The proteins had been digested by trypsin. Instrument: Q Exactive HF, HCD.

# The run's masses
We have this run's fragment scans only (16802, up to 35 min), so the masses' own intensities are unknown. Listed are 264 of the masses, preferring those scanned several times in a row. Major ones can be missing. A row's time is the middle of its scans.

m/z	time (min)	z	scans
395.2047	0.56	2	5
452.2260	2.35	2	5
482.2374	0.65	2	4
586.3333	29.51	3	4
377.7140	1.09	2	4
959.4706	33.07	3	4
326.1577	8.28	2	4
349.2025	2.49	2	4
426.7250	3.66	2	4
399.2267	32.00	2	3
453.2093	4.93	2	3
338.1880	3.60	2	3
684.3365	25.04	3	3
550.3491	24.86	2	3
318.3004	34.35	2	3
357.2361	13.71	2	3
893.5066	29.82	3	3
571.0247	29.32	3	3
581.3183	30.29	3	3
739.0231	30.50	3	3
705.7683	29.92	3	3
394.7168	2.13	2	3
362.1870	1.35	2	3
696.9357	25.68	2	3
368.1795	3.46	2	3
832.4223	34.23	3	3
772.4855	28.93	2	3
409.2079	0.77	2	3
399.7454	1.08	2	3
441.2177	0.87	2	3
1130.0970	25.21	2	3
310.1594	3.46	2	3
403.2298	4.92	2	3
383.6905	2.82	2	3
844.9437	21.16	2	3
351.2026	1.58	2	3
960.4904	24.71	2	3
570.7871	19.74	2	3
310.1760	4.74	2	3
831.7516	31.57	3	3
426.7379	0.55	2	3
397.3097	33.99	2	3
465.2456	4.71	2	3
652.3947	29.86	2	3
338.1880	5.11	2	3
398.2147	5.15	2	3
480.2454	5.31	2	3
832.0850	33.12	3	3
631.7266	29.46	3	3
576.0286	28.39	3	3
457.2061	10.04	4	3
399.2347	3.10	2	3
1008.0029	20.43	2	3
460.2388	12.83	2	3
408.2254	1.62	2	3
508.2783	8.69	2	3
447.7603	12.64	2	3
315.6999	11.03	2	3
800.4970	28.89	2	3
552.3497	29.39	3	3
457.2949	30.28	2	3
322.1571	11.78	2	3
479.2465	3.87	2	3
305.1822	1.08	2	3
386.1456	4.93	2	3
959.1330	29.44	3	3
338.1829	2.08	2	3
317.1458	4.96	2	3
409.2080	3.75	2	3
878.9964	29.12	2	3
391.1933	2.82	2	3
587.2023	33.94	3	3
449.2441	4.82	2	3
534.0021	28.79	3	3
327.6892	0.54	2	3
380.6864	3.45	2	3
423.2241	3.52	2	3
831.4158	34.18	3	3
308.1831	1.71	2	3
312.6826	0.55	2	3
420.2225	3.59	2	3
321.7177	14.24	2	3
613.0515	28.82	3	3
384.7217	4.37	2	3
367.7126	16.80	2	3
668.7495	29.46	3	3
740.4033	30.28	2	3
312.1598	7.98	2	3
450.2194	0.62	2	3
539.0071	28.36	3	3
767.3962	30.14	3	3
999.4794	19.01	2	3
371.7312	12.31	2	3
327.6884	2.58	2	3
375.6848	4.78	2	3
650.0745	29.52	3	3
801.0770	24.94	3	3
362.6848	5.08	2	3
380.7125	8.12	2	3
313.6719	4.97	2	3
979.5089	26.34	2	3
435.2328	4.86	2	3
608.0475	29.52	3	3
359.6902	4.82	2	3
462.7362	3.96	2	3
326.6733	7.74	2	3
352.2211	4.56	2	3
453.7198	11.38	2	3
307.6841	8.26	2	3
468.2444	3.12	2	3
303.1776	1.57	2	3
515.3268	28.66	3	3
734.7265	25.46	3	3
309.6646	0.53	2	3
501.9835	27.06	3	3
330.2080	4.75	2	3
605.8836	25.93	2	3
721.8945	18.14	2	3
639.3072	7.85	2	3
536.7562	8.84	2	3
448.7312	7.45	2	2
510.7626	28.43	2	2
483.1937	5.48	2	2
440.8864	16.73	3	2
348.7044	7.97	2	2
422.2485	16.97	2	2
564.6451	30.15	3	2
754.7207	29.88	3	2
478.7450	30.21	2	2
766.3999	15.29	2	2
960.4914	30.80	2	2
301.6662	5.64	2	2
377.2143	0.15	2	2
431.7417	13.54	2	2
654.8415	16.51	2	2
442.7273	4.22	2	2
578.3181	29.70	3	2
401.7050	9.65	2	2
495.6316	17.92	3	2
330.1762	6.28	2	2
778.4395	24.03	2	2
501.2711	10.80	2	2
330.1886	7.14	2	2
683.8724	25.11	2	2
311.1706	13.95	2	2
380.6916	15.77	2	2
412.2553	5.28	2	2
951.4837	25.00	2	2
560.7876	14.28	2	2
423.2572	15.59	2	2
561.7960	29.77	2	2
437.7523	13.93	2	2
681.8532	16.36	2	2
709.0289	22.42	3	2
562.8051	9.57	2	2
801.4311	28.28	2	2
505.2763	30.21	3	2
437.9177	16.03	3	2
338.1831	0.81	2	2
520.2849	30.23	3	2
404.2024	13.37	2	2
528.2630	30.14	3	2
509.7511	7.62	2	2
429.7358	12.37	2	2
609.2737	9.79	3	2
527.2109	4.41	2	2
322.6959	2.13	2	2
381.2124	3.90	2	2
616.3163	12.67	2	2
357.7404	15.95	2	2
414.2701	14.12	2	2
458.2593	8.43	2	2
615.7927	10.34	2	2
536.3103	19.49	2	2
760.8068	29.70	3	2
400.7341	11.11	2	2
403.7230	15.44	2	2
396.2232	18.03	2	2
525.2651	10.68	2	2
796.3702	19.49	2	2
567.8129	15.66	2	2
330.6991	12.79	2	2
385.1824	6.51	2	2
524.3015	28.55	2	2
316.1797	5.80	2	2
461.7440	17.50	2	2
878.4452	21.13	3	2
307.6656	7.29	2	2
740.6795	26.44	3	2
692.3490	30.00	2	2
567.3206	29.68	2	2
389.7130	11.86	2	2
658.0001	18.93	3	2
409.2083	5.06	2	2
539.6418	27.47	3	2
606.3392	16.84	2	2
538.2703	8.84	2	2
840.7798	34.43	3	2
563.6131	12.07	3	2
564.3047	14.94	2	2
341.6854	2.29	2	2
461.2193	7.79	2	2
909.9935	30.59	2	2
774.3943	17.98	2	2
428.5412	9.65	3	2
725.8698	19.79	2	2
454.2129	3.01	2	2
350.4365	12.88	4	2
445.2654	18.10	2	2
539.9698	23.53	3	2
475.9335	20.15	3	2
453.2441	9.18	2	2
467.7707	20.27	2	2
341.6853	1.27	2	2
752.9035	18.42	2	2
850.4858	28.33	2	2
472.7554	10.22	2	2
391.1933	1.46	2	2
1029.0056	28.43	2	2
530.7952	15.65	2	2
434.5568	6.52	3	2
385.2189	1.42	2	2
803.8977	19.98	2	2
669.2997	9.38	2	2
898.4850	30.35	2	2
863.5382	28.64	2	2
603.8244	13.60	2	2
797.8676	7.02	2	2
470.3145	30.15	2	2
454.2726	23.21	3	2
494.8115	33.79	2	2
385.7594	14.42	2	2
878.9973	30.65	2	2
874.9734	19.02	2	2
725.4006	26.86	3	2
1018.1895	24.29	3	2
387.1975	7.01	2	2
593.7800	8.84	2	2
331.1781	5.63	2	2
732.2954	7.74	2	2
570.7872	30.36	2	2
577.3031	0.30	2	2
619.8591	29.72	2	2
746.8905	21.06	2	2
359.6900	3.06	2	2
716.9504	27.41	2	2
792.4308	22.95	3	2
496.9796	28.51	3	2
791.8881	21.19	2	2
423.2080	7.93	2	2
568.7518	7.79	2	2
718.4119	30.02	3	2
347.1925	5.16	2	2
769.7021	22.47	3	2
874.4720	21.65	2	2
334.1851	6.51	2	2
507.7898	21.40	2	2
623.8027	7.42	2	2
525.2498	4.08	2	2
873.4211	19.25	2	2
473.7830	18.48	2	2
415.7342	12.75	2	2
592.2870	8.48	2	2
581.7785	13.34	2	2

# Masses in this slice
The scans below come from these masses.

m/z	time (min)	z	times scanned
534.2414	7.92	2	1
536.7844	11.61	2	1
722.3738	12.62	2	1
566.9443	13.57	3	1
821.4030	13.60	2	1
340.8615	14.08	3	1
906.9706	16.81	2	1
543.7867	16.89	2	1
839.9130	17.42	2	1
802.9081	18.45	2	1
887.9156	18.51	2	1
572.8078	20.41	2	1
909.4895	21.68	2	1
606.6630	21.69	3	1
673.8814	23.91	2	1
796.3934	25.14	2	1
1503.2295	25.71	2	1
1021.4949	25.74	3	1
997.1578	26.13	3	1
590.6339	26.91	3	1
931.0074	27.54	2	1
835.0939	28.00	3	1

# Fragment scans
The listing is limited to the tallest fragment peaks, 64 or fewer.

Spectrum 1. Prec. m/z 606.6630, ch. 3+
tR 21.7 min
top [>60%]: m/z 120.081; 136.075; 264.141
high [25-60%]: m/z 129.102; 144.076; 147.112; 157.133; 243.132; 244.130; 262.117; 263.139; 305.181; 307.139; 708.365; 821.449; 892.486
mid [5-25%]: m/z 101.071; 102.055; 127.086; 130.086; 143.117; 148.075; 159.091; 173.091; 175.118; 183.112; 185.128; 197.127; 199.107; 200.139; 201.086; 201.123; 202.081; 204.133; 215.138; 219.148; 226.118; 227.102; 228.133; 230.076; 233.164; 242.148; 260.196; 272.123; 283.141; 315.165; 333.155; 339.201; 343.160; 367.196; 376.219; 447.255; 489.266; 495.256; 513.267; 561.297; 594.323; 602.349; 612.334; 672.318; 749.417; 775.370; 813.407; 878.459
Peak labels:
- 101.071: imm(Q)
- 102.055: a1
- 120.081: imm(F)
- 129.102: y1-H2O
- 130.086: y1-NH3
- 147.112: y1
- 173.091: a2
- 201.086: b2
- 204.133: y2
- 244.130: a3
- 272.123: b3
- 305.181: y3
- 315.165: int. QVS
- 333.155: int. FNA
- 367.196: b4-H2O
- 376.219: y4
- 447.255: y5
- 495.256: b5-H2O
- 513.267: b5
- 561.297: y6
- 594.323: b6-H2O
- 612.334: b6
- 708.365: y7
- 813.407: b8
- 821.449: y8
- 892.486: y9
First choice: EAAIQVSNIALFNAATGK 99%

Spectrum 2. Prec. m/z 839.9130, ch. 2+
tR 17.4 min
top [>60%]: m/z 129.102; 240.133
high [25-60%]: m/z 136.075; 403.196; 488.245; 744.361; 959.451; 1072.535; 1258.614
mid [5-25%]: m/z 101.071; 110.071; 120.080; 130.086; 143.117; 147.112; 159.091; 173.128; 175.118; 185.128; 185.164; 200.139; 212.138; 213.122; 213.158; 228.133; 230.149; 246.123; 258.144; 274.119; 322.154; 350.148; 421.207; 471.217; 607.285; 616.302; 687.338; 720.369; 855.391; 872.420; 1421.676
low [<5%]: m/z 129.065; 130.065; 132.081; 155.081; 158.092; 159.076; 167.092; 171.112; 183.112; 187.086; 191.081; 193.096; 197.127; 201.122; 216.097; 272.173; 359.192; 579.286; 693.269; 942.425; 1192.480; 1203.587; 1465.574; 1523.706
Peak labels:
- 101.071: imm(Q)
- 129.065: int. GA
- 129.102: a1
- 136.075: imm(Y)
- 158.092: y1-NH3
- 159.091: imm(W)
- 173.128: int. LS-CO
- 175.118: y1
- 183.112: int. LS-H2O
- 201.122: int. LS
- 216.097: int. SQ
- 230.149: a2
- 240.133: b2-H2O
- 258.144: b2
- 322.154: int. YW-CO
- 350.148: int. YW
- 403.196: b3-H2O
- 421.207: b3
- 471.217: y4-NH3
- 488.245: y4
- 607.285: b4
- 616.302: y5
- 687.338: y6
- 720.369: b5
- 744.361: y7
- 855.391: y8-NH3
- 872.420: y8
- 942.425: y9-NH3
- 959.451: y9
- 1072.535: y10
- 1258.614: y11
- 1421.676: y12
First choice: [Carbamidomethyl]-VTYWLSQGAQPSER 70%

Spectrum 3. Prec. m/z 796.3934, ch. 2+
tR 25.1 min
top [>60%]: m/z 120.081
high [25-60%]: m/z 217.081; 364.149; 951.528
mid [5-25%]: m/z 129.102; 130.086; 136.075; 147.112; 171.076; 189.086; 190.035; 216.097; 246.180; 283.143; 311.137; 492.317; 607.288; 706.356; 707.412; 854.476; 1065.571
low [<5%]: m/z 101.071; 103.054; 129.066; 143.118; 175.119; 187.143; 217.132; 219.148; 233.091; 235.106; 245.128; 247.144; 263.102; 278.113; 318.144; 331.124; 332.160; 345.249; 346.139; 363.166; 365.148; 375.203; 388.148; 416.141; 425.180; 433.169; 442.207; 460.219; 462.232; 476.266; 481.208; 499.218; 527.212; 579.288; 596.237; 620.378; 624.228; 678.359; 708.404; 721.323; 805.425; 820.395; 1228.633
Peak labels:
- 101.071: imm(Q)
- 120.081: imm(F)
- 129.102: y1-H2O
- 130.086: y1-NH3
- 136.075: imm(Y)
- 147.112: y1
- 189.086: a2
- 216.097: int. SQ
- 217.081: b2
- 217.132: int. PF-CO
- 219.148: int. FV-CO
- 235.106: int. FS
- 245.128: int. PF
- 246.180: y2
- 247.144: int. FV
- 263.102: int. DF
- 278.113: int. YN
- 283.143: int. FY-CO
- 311.137: int. FY
- 332.160: int. PFS
- 345.249: y3
- 346.139: b3-H2O
- 363.166: int. FSQ
- 364.149: b3
- 375.203: int. QFV
- 425.180: int. FYN
- 460.219: int. PFSQ
- 462.232: int. SQFV
- 476.266: y8²⁺
- 492.317: y4
- 499.218: a4
- 527.212: b4
- 607.288: int. PFSQF
- 620.378: y5
- 624.228: b5-NH3
- 706.356: int. PFSQFV
- 707.412: y6
- 854.476: y7
- 951.528: y8
- 1065.571: y9
- 1228.633: y10
First choice: TDFYNPFSQFVVK 99%

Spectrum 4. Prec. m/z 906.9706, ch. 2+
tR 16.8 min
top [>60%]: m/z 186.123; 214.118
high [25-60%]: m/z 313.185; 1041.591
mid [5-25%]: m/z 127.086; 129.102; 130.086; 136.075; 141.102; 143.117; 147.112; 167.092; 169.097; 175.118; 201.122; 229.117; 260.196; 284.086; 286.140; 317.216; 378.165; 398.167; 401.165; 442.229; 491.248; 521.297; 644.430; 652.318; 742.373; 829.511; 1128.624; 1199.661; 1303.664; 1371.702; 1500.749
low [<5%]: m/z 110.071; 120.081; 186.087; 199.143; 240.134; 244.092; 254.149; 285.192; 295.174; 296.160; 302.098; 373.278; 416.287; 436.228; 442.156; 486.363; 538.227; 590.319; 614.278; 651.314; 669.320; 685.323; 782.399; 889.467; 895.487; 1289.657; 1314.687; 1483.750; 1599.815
Peak labels:
- 129.102: y1-H2O
- 130.086: y1-NH3
- 147.112: y1
- 186.087: int. GQ
- 186.123: a2
- 199.143: int. VV
- 201.122: int. VE-CO
- 214.118: b2
- 229.117: int. VE
- 244.092: int. GDA
- 260.196: y2
- 284.086: int. EGD-H2O
- 285.192: a3
- 286.140: int. VEG
- 295.174: b3-H2O
- 296.160: b3-NH3
- 302.098: int. EGD
- 313.185: b3
- 373.278: y3
- 398.167: int. PDGQ
- 401.165: int. VEGD
- 442.229: b4
- 486.363: y4
- 521.297: y10²⁺
- 614.278: b6
- 644.430: y6
- 742.373: y15-NH3²⁺
- 829.511: y8
- 1041.591: y10
- 1128.624: y11
- 1199.661: y12
- 1314.687: y13
- 1371.702: y14
- 1500.749: y15
- 1599.815: y16
First choice: NVVEGDASPDGQGTLLIK 99%

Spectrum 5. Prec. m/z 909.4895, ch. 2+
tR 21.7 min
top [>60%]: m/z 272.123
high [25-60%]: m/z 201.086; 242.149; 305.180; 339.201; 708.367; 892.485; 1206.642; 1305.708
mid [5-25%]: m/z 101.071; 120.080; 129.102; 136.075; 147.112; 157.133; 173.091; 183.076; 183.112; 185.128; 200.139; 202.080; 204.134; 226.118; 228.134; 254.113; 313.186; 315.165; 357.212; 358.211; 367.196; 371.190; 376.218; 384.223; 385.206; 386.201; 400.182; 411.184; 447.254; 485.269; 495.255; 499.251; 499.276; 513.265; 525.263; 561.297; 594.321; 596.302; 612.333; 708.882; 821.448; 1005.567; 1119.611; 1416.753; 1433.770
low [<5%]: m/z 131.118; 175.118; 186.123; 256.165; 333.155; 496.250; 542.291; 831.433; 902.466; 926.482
The same neutral mass as scan 1, at another charge and at about the same time. The peaks in common include scan 1's y2, y3, y4, y5, y6, y7, y8 and y9.
Peak labels:
- 101.071: imm(Q)
- 120.080: imm(F)
- 129.102: y1-H2O
- 147.112: y1
- 157.133: int. AI-CO
- 173.091: a2
- 183.076: b2-H2O
- 185.128: int. AI
- 186.123: y2-H2O
- 200.139: int. QV-CO
- 201.086: b2
- 202.080: int. SN
- 204.134: y2
- 228.134: int. QV
- 242.149: int. IQ
- 254.113: b3-H2O
- 256.165: int. AAI
- 272.123: b3
- 305.180: y3
- 313.186: int. AIQ
- 315.165: int. QVS
- 333.155: int. FNA
- 357.212: a4
- 358.211: y4-H2O
- 367.196: b4-H2O
- 376.218: y4
- 384.223: int. AAIQ
- 385.206: b4
- 386.201: int. SNIA
- 447.254: y5
- 485.269: a5
- 495.255: b5-H2O
- 513.265: b5
- 561.297: y6
- 594.321: b6-H2O
- 612.333: b6
- 708.367: y7
- 821.448: y8
- 892.485: y9
- 926.482: b9
- 1005.567: y10
- 1119.611: y11
- 1206.642: y12
- 1305.708: y13
- 1416.753: y14-NH3
- 1433.770: y14
First choice: EAAIQVSNIALFNAATGK 99%

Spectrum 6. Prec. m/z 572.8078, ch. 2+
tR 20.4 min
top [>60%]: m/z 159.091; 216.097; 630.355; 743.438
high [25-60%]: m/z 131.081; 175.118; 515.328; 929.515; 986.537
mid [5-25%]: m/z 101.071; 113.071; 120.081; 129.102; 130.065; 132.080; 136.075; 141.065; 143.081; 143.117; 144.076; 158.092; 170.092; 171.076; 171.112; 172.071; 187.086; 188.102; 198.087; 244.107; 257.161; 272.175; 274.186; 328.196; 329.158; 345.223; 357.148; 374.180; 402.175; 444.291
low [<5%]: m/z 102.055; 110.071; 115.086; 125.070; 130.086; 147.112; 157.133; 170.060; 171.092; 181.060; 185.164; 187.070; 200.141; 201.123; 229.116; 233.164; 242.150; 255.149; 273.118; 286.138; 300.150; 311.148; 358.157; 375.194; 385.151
Peak labels:
- 131.081: a1
- 143.117: int. AV-CO
- 158.092: y1-NH3
- 159.091: imm(W)
- 171.112: int. AV
- 175.118: y1
- 187.070: int. DA
- 188.102: a2
- 198.087: b2-H2O
- 201.123: int. LD-CO
- 216.097: b2
- 229.116: int. LD
- 242.150: int. AVA
- 244.107: int. GW
- 257.161: y2-NH3
- 274.186: y2
- 286.138: int. DAV
- 328.196: y3-NH3
- 345.223: y3
- 374.180: a3
- 402.175: b3
- 444.291: y4
- 515.328: y5
- 630.355: y6
- 743.438: y7
- 929.515: y8
- 986.537: y9
First choice: [Carbamidomethyl]-TGWLDAVAVR 85%

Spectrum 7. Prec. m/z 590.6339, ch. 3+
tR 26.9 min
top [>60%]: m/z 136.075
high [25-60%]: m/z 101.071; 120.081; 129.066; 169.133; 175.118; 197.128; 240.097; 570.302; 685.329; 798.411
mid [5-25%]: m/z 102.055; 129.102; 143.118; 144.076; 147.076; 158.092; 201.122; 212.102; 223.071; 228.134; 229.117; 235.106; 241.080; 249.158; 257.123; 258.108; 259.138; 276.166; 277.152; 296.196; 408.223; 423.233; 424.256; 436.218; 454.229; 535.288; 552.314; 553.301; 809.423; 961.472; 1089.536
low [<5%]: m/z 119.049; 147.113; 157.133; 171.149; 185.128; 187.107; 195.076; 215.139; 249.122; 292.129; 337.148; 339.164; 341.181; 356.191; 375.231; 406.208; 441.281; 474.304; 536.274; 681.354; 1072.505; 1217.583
Peak labels:
- 101.071: imm(Q)
- 102.055: a1
- 120.081: imm(F)
- 136.075: imm(Y)
- 158.092: y1-NH3
- 169.133: int. PV-CO
- 175.118: y1
- 197.128: int. PV
- 201.122: int. LD-CO
- 228.134: int. VQ
- 229.117: int. LD
- 240.097: b2-H2O
- 241.080: b2-NH3
- 249.122: int. FT
- 249.158: int. YL-CO
- 257.123: int. QQ
- 258.108: b2
- 259.138: y2-NH3
- 276.166: y2
- 277.152: int. YL
- 292.129: int. QY
- 296.196: int. PVV
- 337.148: b3-H2O
- 356.191: int. VQQ
- 406.208: y3-NH3
- 423.233: y3
- 424.256: int. QPVV
- 436.218: b4-H2O
- 454.229: b4
- 535.288: b5-H2O
- 536.274: b5-NH3
- 552.314: int. PVVQQ
- 553.301: b5
- 570.302: y4
- 681.354: b6
- 685.329: y5
- 798.411: y6
- 809.423: b7
- 961.472: y7
- 1072.505: y8-NH3
- 1089.536: y8
- 1217.583: y9
First choice: EQPVVQQYLDFFTR 99%

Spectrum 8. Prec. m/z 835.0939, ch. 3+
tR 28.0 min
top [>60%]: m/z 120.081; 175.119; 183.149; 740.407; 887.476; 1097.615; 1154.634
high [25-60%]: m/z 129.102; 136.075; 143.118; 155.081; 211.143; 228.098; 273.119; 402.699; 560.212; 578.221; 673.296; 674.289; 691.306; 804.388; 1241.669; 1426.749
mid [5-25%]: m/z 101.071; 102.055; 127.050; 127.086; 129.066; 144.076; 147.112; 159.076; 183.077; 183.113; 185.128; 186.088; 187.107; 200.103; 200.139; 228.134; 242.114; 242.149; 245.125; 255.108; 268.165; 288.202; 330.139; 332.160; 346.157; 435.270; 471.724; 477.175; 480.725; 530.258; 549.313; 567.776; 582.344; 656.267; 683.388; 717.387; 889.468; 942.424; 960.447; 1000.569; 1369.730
Peak labels:
- 101.071: int. GA-CO
- 120.081: imm(F)
- 127.086: int. GP-CO
- 129.066: int. GA
- 144.076: a1
- 155.081: int. GP
- 159.076: int. TG
- 175.119: y1
- 183.149: int. PL-CO
- 186.088: int. GGA
- 187.107: int. SV
- 211.143: int. PL
- 242.114: int. SGP
- 245.125: a2
- 255.108: b2-H2O
- 268.165: int. GPL
- 273.119: b2
- 288.202: y2
- 330.139: b3
- 435.270: y3
- 477.175: b4
- 549.313: y9²⁺
- 560.212: b5-H2O
- 578.221: b5
- 582.344: y4
- 673.296: b6-H2O
- 674.289: b6-NH3
- 683.388: y5
- 691.306: b6
- 740.407: y6
- 804.388: b7
- 887.476: y7
- 960.447: b9-H2O
- 1000.569: y8
- 1097.615: y9
- 1154.634: y10
- 1241.669: y11
- 1369.730: y13
- 1426.749: y14
First choice: [Carbamidomethyl]-NTGM[Oxidation]TLLSSVGGASGPLFGTFFIR 70%

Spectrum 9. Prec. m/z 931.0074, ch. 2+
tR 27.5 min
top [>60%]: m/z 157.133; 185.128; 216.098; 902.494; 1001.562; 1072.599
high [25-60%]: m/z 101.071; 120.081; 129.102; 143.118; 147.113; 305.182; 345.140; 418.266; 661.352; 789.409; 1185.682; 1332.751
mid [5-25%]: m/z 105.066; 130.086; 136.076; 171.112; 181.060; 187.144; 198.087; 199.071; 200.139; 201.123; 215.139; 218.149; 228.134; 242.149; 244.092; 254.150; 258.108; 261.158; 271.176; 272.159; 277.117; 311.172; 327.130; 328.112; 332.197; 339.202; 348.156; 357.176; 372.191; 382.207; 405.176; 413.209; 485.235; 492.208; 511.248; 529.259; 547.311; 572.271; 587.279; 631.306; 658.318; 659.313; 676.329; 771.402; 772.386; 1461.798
Peak labels:
- 101.071: imm(Q)
- 120.081: imm(F)
- 129.102: y1-H2O
- 130.086: y1-NH3
- 143.118: int. AV-CO
- 147.113: y1
- 157.133: a2
- 171.112: int. AV
- 185.128: b2
- 198.087: int. SQ-H2O
- 200.139: y2-H2O
- 201.123: y2-NH3
- 216.098: int. SQ
- 218.149: y2
- 242.149: int. LQ
- 244.092: int. NE
- 254.150: b3-H2O
- 258.108: int. QE
- 261.158: int. FL
- 272.159: b3
- 277.117: int. EF
- 305.182: y3
- 327.130: int. SQE-H2O
- 332.197: int. FLA
- 345.140: int. SQE
- 357.176: int. NEL
- 382.207: b4-H2O
- 405.176: int. QEF
- 418.266: y4
- 485.235: int. LQNE
- 492.208: int. SQEF
- 511.248: b5-H2O
- 529.259: b5
- 547.311: y5
- 658.318: b6-H2O
- 661.352: y6
- 676.329: b6
- 771.402: b7-H2O
- 772.386: b7-NH3
- 789.409: b7
- 902.494: y8
- 1001.562: y9
- 1072.599: b10
- 1185.682: y11
- 1332.751: y12
- 1461.798: y13
First choice: ALSQEFLAVLQNELSAK 99%

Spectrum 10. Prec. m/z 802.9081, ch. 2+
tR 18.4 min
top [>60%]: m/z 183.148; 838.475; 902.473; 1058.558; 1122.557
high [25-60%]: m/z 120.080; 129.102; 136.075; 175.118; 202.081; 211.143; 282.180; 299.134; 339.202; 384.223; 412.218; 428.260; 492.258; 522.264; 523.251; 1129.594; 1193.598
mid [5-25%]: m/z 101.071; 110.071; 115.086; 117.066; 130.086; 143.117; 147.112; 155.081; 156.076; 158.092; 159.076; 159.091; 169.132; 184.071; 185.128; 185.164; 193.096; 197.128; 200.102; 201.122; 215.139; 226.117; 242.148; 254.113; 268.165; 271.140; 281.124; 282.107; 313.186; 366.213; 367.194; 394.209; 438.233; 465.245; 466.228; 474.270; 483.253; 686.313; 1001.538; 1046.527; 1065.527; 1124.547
Peak labels:
- 117.066: a1
- 136.075: imm(Y)
- 158.092: y1-NH3
- 175.118: y1
- 184.071: b2-H2O
- 202.081: b2
- 242.148: int. LAG
- 268.165: int. GPL
- 271.140: a3
- 281.124: b3-H2O
- 282.180: int. PLA
- 299.134: b3
- 339.202: int. GPLA
- 384.223: a4
- 394.209: b4-H2O
- 412.218: b4
- 428.260: y4-CH4SO
- 465.245: b5-H2O
- 483.253: b5
- 492.258: y4
- 522.264: b6-H2O
- 838.475: y8-CH4SO
- 902.473: y8
- 1001.538: y9-CH4SO
- 1058.558: y10-CH4SO
- 1065.527: y9
- 1122.557: y10
- 1129.594: y11-CH4SO
- 1193.598: y11
First choice: [Carbamidomethyl]-SGPLAGYPVVDM[Oxidation]GIR 35%

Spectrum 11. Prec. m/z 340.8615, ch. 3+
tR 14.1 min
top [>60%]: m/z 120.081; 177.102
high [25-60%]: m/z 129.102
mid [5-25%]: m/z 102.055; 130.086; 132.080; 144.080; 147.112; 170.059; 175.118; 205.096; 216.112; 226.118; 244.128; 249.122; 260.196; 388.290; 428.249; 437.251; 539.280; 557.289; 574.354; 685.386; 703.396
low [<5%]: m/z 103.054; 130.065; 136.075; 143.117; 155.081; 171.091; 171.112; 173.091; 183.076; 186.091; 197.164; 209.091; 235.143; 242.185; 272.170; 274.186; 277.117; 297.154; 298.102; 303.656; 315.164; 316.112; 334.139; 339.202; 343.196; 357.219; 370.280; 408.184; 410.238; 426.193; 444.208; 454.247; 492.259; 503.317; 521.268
Peak labels:
- 102.055: imm(E)
- 120.081: imm(F)
- 129.102: y1-H2O
- 130.086: y1-NH3
- 143.117: a2
- 147.112: y1
- 171.112: b2
- 242.185: y2-H2O
- 260.196: y2
- 298.102: int. EAD-H2O
- 315.164: int. ADK
- 316.112: int. EAD
- 334.139: int. GFE
- 343.196: y6-H2O²⁺
- 370.280: y3-H2O
- 388.290: y3
- 428.249: int. ADKL
- 444.208: int. EADK
- 454.247: y8²⁺
- 503.317: y4
- 574.354: y5
- 685.386: y6-H2O
- 703.396: y6
First choice: IGFEADKLK 99%

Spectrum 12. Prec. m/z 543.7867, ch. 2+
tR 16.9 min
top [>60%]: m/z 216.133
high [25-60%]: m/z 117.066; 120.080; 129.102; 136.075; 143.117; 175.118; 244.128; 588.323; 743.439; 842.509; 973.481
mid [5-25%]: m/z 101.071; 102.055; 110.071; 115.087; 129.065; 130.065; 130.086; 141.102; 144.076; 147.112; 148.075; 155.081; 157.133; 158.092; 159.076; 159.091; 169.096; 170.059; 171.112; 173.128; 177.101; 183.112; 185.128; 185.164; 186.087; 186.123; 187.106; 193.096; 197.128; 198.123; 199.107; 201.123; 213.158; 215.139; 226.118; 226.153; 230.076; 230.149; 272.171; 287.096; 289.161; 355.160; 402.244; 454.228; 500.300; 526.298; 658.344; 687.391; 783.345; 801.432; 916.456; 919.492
Peak labels:
- 143.117: a2
- 158.092: y1-NH3
- 159.091: imm(W)
- 171.112: b2
- 175.118: y1
- 287.096: int. GDN
- 289.161: y3
- 402.244: y4
- 588.323: y5
- 687.391: y6
- 801.432: y7
- 916.456: y8
- 973.481: y9
First choice: IGDNVWIGGR 99%

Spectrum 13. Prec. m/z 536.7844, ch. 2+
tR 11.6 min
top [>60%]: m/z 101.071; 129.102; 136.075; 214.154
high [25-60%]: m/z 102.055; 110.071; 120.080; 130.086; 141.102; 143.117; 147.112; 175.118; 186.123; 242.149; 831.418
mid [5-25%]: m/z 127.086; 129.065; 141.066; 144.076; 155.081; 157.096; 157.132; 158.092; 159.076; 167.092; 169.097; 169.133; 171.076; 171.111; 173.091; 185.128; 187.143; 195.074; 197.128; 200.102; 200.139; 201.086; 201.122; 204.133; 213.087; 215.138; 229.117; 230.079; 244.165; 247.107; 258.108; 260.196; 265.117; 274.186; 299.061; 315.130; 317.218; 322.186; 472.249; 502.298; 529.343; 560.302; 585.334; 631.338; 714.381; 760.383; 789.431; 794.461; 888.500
Peak labels:
- 101.071: a1
- 102.055: imm(E)
- 129.065: b1
- 129.102: y1-H2O
- 130.086: y1-NH3
- 147.112: y1
- 200.102: int. AGA
- 214.154: a2
- 242.149: b2
- 258.108: int. EAG
- 315.130: int. AGAD
- 317.218: y3
- 560.302: y6
- 631.338: y7
- 760.383: y8
- 831.418: y9
First choice: [Carbamidomethyl]-ALAEAGADAVK 85%

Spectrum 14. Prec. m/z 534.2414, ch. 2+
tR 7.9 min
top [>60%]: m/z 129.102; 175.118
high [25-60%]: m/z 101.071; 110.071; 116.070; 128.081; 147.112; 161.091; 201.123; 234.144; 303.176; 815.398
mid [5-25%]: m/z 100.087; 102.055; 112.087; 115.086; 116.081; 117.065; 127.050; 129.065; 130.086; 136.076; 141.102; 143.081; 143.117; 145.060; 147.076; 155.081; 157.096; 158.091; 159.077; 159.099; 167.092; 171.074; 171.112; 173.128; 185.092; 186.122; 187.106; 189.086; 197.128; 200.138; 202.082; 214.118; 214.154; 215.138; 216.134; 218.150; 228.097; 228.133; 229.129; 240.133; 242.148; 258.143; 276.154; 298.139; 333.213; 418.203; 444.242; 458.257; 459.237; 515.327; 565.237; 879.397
Peak labels:
- 101.071: imm(Q)
- 112.087: imm(R-NH3)
- 158.091: y1-NH3
- 161.091: a2
- 171.074: b2-H2O
- 175.118: y1
- 189.086: b2
- 202.082: int. SGG
- 228.097: b3-H2O
- 240.133: int. GSI-H2O
- 258.143: int. GSI
- 303.176: y2
- 418.203: y3
- 565.237: y4
- 815.398: y8-CH4SO
- 879.397: y8
First choice: TSGGSIM[Oxidation]DQR 99%

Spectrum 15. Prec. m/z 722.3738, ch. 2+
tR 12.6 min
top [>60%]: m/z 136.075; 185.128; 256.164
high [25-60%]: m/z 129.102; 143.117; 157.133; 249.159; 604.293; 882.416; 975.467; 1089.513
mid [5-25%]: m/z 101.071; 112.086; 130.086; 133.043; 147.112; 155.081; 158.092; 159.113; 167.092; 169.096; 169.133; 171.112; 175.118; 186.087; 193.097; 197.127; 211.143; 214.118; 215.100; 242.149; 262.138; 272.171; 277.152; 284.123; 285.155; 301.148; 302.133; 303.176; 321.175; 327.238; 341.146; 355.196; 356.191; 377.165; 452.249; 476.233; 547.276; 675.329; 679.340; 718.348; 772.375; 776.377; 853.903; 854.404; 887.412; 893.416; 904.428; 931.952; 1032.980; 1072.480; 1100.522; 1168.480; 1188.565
Peak labels:
- 101.071: imm(Q)
- 129.102: y1-H2O
- 130.086: y1-NH3
- 143.117: int. AV-CO
- 147.112: y1
- 157.133: a2
- 158.092: int. NA-CO
- 171.112: int. AV
- 185.128: b2
- 186.087: int. NA
- 214.118: int. VN
- 215.100: int. VD
- 242.149: int. AAV
- 256.164: b3
- 262.138: y2
- 285.155: int. AVN
- 301.148: int. AQT
- 356.191: int. AAVN
- 377.165: y3
- 452.249: b5-NH3
- 476.233: y4
- 604.293: y6
- 675.329: y7
- 776.377: y8
- 887.412: y9-NH3
- 904.428: y9
- 975.467: y10
- 1072.480: y11-NH3
- 1089.513: y11
First choice: IAAVNAQTAGAVDDK 99%

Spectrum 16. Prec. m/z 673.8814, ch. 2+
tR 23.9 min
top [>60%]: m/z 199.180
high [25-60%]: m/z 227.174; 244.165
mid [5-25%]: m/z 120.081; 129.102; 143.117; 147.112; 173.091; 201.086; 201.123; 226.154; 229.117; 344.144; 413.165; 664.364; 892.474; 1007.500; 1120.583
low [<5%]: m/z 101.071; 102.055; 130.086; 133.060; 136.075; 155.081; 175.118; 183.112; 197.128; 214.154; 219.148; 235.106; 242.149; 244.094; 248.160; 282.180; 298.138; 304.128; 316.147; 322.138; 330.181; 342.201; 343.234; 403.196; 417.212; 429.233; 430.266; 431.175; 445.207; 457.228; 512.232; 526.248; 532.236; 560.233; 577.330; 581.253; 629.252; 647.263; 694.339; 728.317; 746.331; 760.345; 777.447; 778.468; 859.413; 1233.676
Peak labels:
- 120.081: imm(F)
- 129.102: y1-H2O
- 130.086: y1-NH3
- 147.112: y1
- 183.112: int. LS-H2O
- 197.128: int. VP
- 199.180: a2
- 201.123: int. LS
- 226.154: y2-H2O
- 227.174: b2
- 229.117: int. ID
- 235.106: int. SF
- 244.165: y2
- 298.138: int. DLS-H2O
- 304.128: int. SFS-H2O
- 316.147: int. DLS
- 322.138: int. SFS
- 342.201: int. LID
- 343.234: y3
- 344.144: int. IDD
- 430.266: y4
- 431.175: int. DDLS
- 457.228: int. LIDD
- 577.330: y5
- 664.364: y6
- 777.447: y7
- 892.474: y8
- 1007.500: y9
- 1120.583: y10
- 1233.676: y11
First choice: LLIDDLSFSVPK 99%

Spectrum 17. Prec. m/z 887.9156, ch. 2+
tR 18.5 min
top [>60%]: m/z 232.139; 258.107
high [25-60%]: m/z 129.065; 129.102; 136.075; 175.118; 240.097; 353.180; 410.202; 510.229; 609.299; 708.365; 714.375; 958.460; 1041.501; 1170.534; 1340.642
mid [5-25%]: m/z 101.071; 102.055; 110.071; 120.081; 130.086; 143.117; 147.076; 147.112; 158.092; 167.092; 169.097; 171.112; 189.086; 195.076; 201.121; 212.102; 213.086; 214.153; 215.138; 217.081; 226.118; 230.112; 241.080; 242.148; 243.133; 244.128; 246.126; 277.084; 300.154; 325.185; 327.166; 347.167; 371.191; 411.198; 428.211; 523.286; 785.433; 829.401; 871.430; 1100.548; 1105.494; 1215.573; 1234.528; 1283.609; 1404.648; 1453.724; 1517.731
Peak labels:
- 101.071: imm(Q)
- 102.055: a1
- 136.075: imm(Y)
- 143.117: int. LG-CO
- 158.092: y1-NH3
- 171.112: int. LG
- 175.118: y1
- 214.153: int. QL-CO
- 215.138: int. LE-CO
- 230.112: a2
- 232.139: y2
- 240.097: b2-H2O
- 241.080: b2-NH3
- 242.148: int. QL
- 243.133: int. LE
- 258.107: b2
- 277.084: int. EM[Oxidation]
- 300.154: int. GLE
- 347.167: y3
- 353.180: b3-H2O
- 371.191: b3
- 410.202: b4-H2O
- 428.211: b4
- 510.229: y4
- 523.286: b5-H2O
- 609.299: y5
- 708.365: y6
- 871.430: y7
- 958.460: y8
- 1041.501: y9-CH4SO
- 1105.494: y9
- 1170.534: y10-CH4SO
- 1234.528: y10
- 1340.642: y12-CH4SO
- 1404.648: y12
- 1453.724: y13-CH4SO
- 1517.731: y13
First choice: EQLGLEM[Oxidation]SYVVYDGR 99%

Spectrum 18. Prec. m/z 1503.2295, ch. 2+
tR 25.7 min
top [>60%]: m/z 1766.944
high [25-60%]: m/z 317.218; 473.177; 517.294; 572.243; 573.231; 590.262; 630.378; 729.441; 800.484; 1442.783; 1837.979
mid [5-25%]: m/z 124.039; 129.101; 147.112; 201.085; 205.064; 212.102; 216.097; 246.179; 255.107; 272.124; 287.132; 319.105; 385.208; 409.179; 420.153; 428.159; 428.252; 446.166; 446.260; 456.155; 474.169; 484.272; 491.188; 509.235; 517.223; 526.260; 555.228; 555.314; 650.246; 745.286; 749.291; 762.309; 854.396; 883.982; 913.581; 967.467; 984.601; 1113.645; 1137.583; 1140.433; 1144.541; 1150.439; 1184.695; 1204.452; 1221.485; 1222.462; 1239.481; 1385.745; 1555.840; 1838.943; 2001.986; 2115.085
Peak labels:
- 129.101: y1-H2O
- 147.112: y1
- 201.085: int. AE
- 205.064: b2
- 212.102: int. PN
- 216.097: int. NT
- 246.179: y2
- 255.107: b3-CH4SO
- 272.124: int. VGD
- 287.132: int. NTA
- 317.218: y3
- 319.105: b3
- 385.208: int. AEAL
- 420.153: b4
- 428.252: y4-H2O
- 446.260: y4
- 473.177: b5-H2O
- 474.169: b5-NH3
- 491.188: b5
- 517.294: y5
- 526.260: b6-CH4SO
- 572.243: b6-H2O
- 573.231: b6-NH3
- 590.262: b6
- 630.378: y6
- 729.441: y7
- 745.286: b8-NH3
- 762.309: b8
- 800.484: y8
- 883.982: y18²⁺
- 913.581: y9
- 984.601: y10
- 1113.645: y11
- 1150.439: b12-H2O
- 1184.695: y12
- 1221.485: b13-H2O
- 1222.462: b13-NH3
- 1239.481: b13
- 1385.745: y14
- 1442.783: y15
- 1555.840: y16
- 1766.944: y18
- 1837.979: y19
- 2115.085: y22
First choice: GM[Oxidation]NTAVGDEGGYAPNLGSNAEALAVIAEAVK 99%

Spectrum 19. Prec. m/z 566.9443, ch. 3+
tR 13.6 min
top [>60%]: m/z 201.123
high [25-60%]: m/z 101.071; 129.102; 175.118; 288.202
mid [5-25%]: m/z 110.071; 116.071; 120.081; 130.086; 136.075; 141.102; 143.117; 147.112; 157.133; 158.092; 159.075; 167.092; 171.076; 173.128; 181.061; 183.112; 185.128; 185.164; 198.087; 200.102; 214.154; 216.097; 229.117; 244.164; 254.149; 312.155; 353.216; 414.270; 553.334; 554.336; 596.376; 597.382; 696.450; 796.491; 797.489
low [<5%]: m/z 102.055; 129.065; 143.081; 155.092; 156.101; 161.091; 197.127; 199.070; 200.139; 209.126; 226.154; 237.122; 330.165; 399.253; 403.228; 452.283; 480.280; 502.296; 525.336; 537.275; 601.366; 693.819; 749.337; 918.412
Peak labels:
- 101.071: imm(Q)
- 102.055: imm(E)
- 110.071: imm(H)
- 157.133: a2
- 158.092: y1-NH3
- 175.118: y1
- 185.128: b2
- 198.087: int. SGA-H2O
- 216.097: int. SGA
- 288.202: y2
- 403.228: y3
- 502.296: y4
- 601.366: y5
- 693.819: y12²⁺
- 749.337: y13-NH3²⁺
First choice: ALQSGASEC[Carbamidomethyl]H[Carbamidomethyl]VVDLR 65%

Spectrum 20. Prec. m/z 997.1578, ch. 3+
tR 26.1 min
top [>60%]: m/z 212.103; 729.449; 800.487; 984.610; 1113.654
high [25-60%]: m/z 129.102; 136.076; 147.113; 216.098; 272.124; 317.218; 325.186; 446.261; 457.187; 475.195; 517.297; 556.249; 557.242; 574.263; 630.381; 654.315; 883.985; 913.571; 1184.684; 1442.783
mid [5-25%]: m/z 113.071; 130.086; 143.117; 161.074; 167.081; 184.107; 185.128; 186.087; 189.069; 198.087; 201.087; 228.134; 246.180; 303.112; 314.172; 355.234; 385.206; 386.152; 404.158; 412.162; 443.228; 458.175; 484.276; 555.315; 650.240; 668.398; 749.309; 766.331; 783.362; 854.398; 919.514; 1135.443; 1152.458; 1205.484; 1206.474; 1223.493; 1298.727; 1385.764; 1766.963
Relative to scan 18, the neutral mass is about 15.99 Da lighter. Shared peaks include that scan's y9, y10, y11, y12, y14, y15, y18 and y18²⁺. Shifted by that mass: that scan's b2 to 189.069, b3 to 303.112, b4 to 404.158, b5 to 475.195, b6 to 574.263.
Peak labels:
- 129.102: y1-H2O
- 130.086: y1-NH3
- 136.076: imm(Y)
- 147.113: y1
- 161.074: a2
- 184.107: int. PN-CO
- 185.128: int. AL
- 186.087: int. NA
- 189.069: b2
- 198.087: int. NT-H2O
- 201.087: int. AE
- 212.103: int. PN
- 216.098: int. NT
- 228.134: int. NL
- 246.180: y2
- 272.124: int. VGD
- 303.112: b3
- 314.172: int. EAL
- 317.218: y3
- 325.186: int. PNL
- 355.234: int. ALAV
- 385.206: int. AEAL
- 386.152: b4-H2O
- 404.158: b4
- 446.261: y4
- 457.187: b5-H2O
- 475.195: b5
- 517.297: y5
- 556.249: b6-H2O
- 557.242: b6-NH3
- 574.263: b6
- 630.381: y6
- 729.449: y7
- 800.487: y8
- 883.985: y18²⁺
- 913.571: y9
- 984.610: y10
- 1113.654: y11
- 1135.443: b12-NH3
- 1152.458: b12
- 1184.684: y12
- 1205.484: b13-H2O
- 1206.474: b13-NH3
- 1223.493: b13
- 1298.727: y13
- 1385.764: y14
- 1442.783: y15
- 1766.963: y18
First choice: GMNTAVGDEGGYAPNLGSNAEALAVIAEAVK 99%

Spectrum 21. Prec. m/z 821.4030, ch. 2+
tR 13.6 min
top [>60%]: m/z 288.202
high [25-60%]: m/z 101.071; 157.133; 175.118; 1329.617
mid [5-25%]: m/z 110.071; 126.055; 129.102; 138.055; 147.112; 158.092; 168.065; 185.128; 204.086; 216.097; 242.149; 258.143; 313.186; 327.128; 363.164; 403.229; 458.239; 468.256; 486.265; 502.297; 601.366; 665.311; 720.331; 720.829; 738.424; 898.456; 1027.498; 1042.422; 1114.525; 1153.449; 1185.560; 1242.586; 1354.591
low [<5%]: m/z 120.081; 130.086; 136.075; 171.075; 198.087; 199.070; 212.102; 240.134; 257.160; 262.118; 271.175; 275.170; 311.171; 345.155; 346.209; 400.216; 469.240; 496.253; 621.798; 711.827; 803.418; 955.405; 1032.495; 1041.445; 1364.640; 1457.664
Peak labels:
- 101.071: imm(Q)
- 110.071: imm(H)
- 157.133: a2
- 158.092: y1-NH3
- 175.118: y1
- 185.128: b2
- 198.087: int. QS-H2O
- 216.097: int. QS
- 242.149: int. LQ
- 271.175: y2-NH3
- 288.202: y2
- 313.186: b3
- 400.216: b4
- 403.229: y3
- 502.297: y4
- 601.366: y5
- 621.798: y11²⁺
- 665.311: y12²⁺
- 720.331: y13-H2O²⁺
- 720.829: y13-NH3²⁺
- 738.424: y6
- 898.456: y7
- 1027.498: y8
- 1041.445: b10
- 1114.525: y9
- 1185.560: y10
- 1242.586: y11
- 1329.617: y12
- 1354.591: b13
- 1457.664: y13
First choice: ALQSGASEC[Carbamidomethyl]HVVDLR 99%

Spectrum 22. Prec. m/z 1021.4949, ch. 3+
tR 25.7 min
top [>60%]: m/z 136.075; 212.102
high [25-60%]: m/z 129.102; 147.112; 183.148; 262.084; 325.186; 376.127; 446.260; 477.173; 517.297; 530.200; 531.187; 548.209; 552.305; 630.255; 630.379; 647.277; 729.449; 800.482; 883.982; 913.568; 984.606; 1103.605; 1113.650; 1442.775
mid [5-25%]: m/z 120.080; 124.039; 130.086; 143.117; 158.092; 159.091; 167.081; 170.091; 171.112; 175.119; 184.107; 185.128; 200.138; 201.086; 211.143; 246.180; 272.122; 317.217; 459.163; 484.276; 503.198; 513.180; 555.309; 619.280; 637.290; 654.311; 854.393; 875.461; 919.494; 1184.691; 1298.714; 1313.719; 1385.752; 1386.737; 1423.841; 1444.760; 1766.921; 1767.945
Compared with scan 18, the neutral mass is about 57.02 Da heavier. The peaks in common include scan 18's y8, y9, y10, y11, y12, y14, y15 and y18²⁺. Shifted by that mass: scan 18's b2 to 262.084, b3 to 376.127, b4 to 477.173, b5 to 548.209, b6 to 647.277.
Peak labels:
- 129.102: y1-H2O
- 130.086: y1-NH3
- 136.075: imm(Y)
- 143.117: int. AV-CO
- 147.112: y1
- 171.112: int. AV
- 184.107: int. PN-CO
- 185.128: int. AL
- 201.086: int. AE
- 212.102: int. PN
- 246.180: y2
- 262.084: b2
- 272.122: int. VGD
- 317.217: y3
- 325.186: int. PNL
- 376.127: b3
- 446.260: y4
- 459.163: b4-H2O
- 477.173: b4
- 517.297: y5
- 530.200: b5-H2O
- 531.187: b5-NH3
- 548.209: b5
- 619.280: a6
- 630.255: b6-NH3
- 630.379: y6
- 647.277: b6
- 729.449: y7
- 800.482: y8
- 875.461: y18-NH3²⁺
- 883.982: y18²⁺
- 913.568: y9
- 919.494: y19²⁺
- 984.606: y10
- 1113.650: y11
- 1184.691: y12
- 1298.714: y13
- 1385.752: y14
- 1442.775: y15
First choice: [Carbamidomethyl]-GM[Oxidation]NTAVGDEGGYAPNLGSNAEALAVIAEAVK 85%

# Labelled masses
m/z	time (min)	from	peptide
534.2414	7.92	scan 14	TSGGSIM[Oxidation]DQR
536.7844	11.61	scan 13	[Carbamidomethyl]-ALAEAGADAVK
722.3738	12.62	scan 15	IAAVNAQTAGAVDDK
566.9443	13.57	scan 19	ALQSGASEC[Carbamidomethyl]H[Carbamidomethyl]VVDLR (uncertain)
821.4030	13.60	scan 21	ALQSGASEC[Carbamidomethyl]HVVDLR
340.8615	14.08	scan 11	IGFEADKLK
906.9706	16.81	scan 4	NVVEGDASPDGQGTLLIK
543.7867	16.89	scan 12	IGDNVWIGGR
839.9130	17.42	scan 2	[Carbamidomethyl]-VTYWLSQGAQPSER (uncertain)
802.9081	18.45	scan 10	[Carbamidomethyl]-SGPLAGYPVVDM[Oxidation]GIR (only a guess)
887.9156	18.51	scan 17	EQLGLEM[Oxidation]SYVVYDGR
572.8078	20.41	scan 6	[Carbamidomethyl]-TGWLDAVAVR
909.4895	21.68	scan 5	EAAIQVSNIALFNAATGK
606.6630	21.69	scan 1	EAAIQVSNIALFNAATGK
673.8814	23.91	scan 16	LLIDDLSFSVPK
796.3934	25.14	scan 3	TDFYNPFSQFVVK
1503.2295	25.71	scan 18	GM[Oxidation]NTAVGDEGGYAPNLGSNAEALAVIAEAVK
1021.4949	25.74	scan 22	[Carbamidomethyl]-GM[Oxidation]NTAVGDEGGYAPNLGSNAEALAVIAEAVK
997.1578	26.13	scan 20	GMNTAVGDEGGYAPNLGSNAEALAVIAEAVK
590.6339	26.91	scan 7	EQPVVQQYLDFFTR
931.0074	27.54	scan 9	ALSQEFLAVLQNELSAK
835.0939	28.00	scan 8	[Carbamidomethyl]-NTGM[Oxidation]TLLSSVGGASGPLFGTFFIR (uncertain)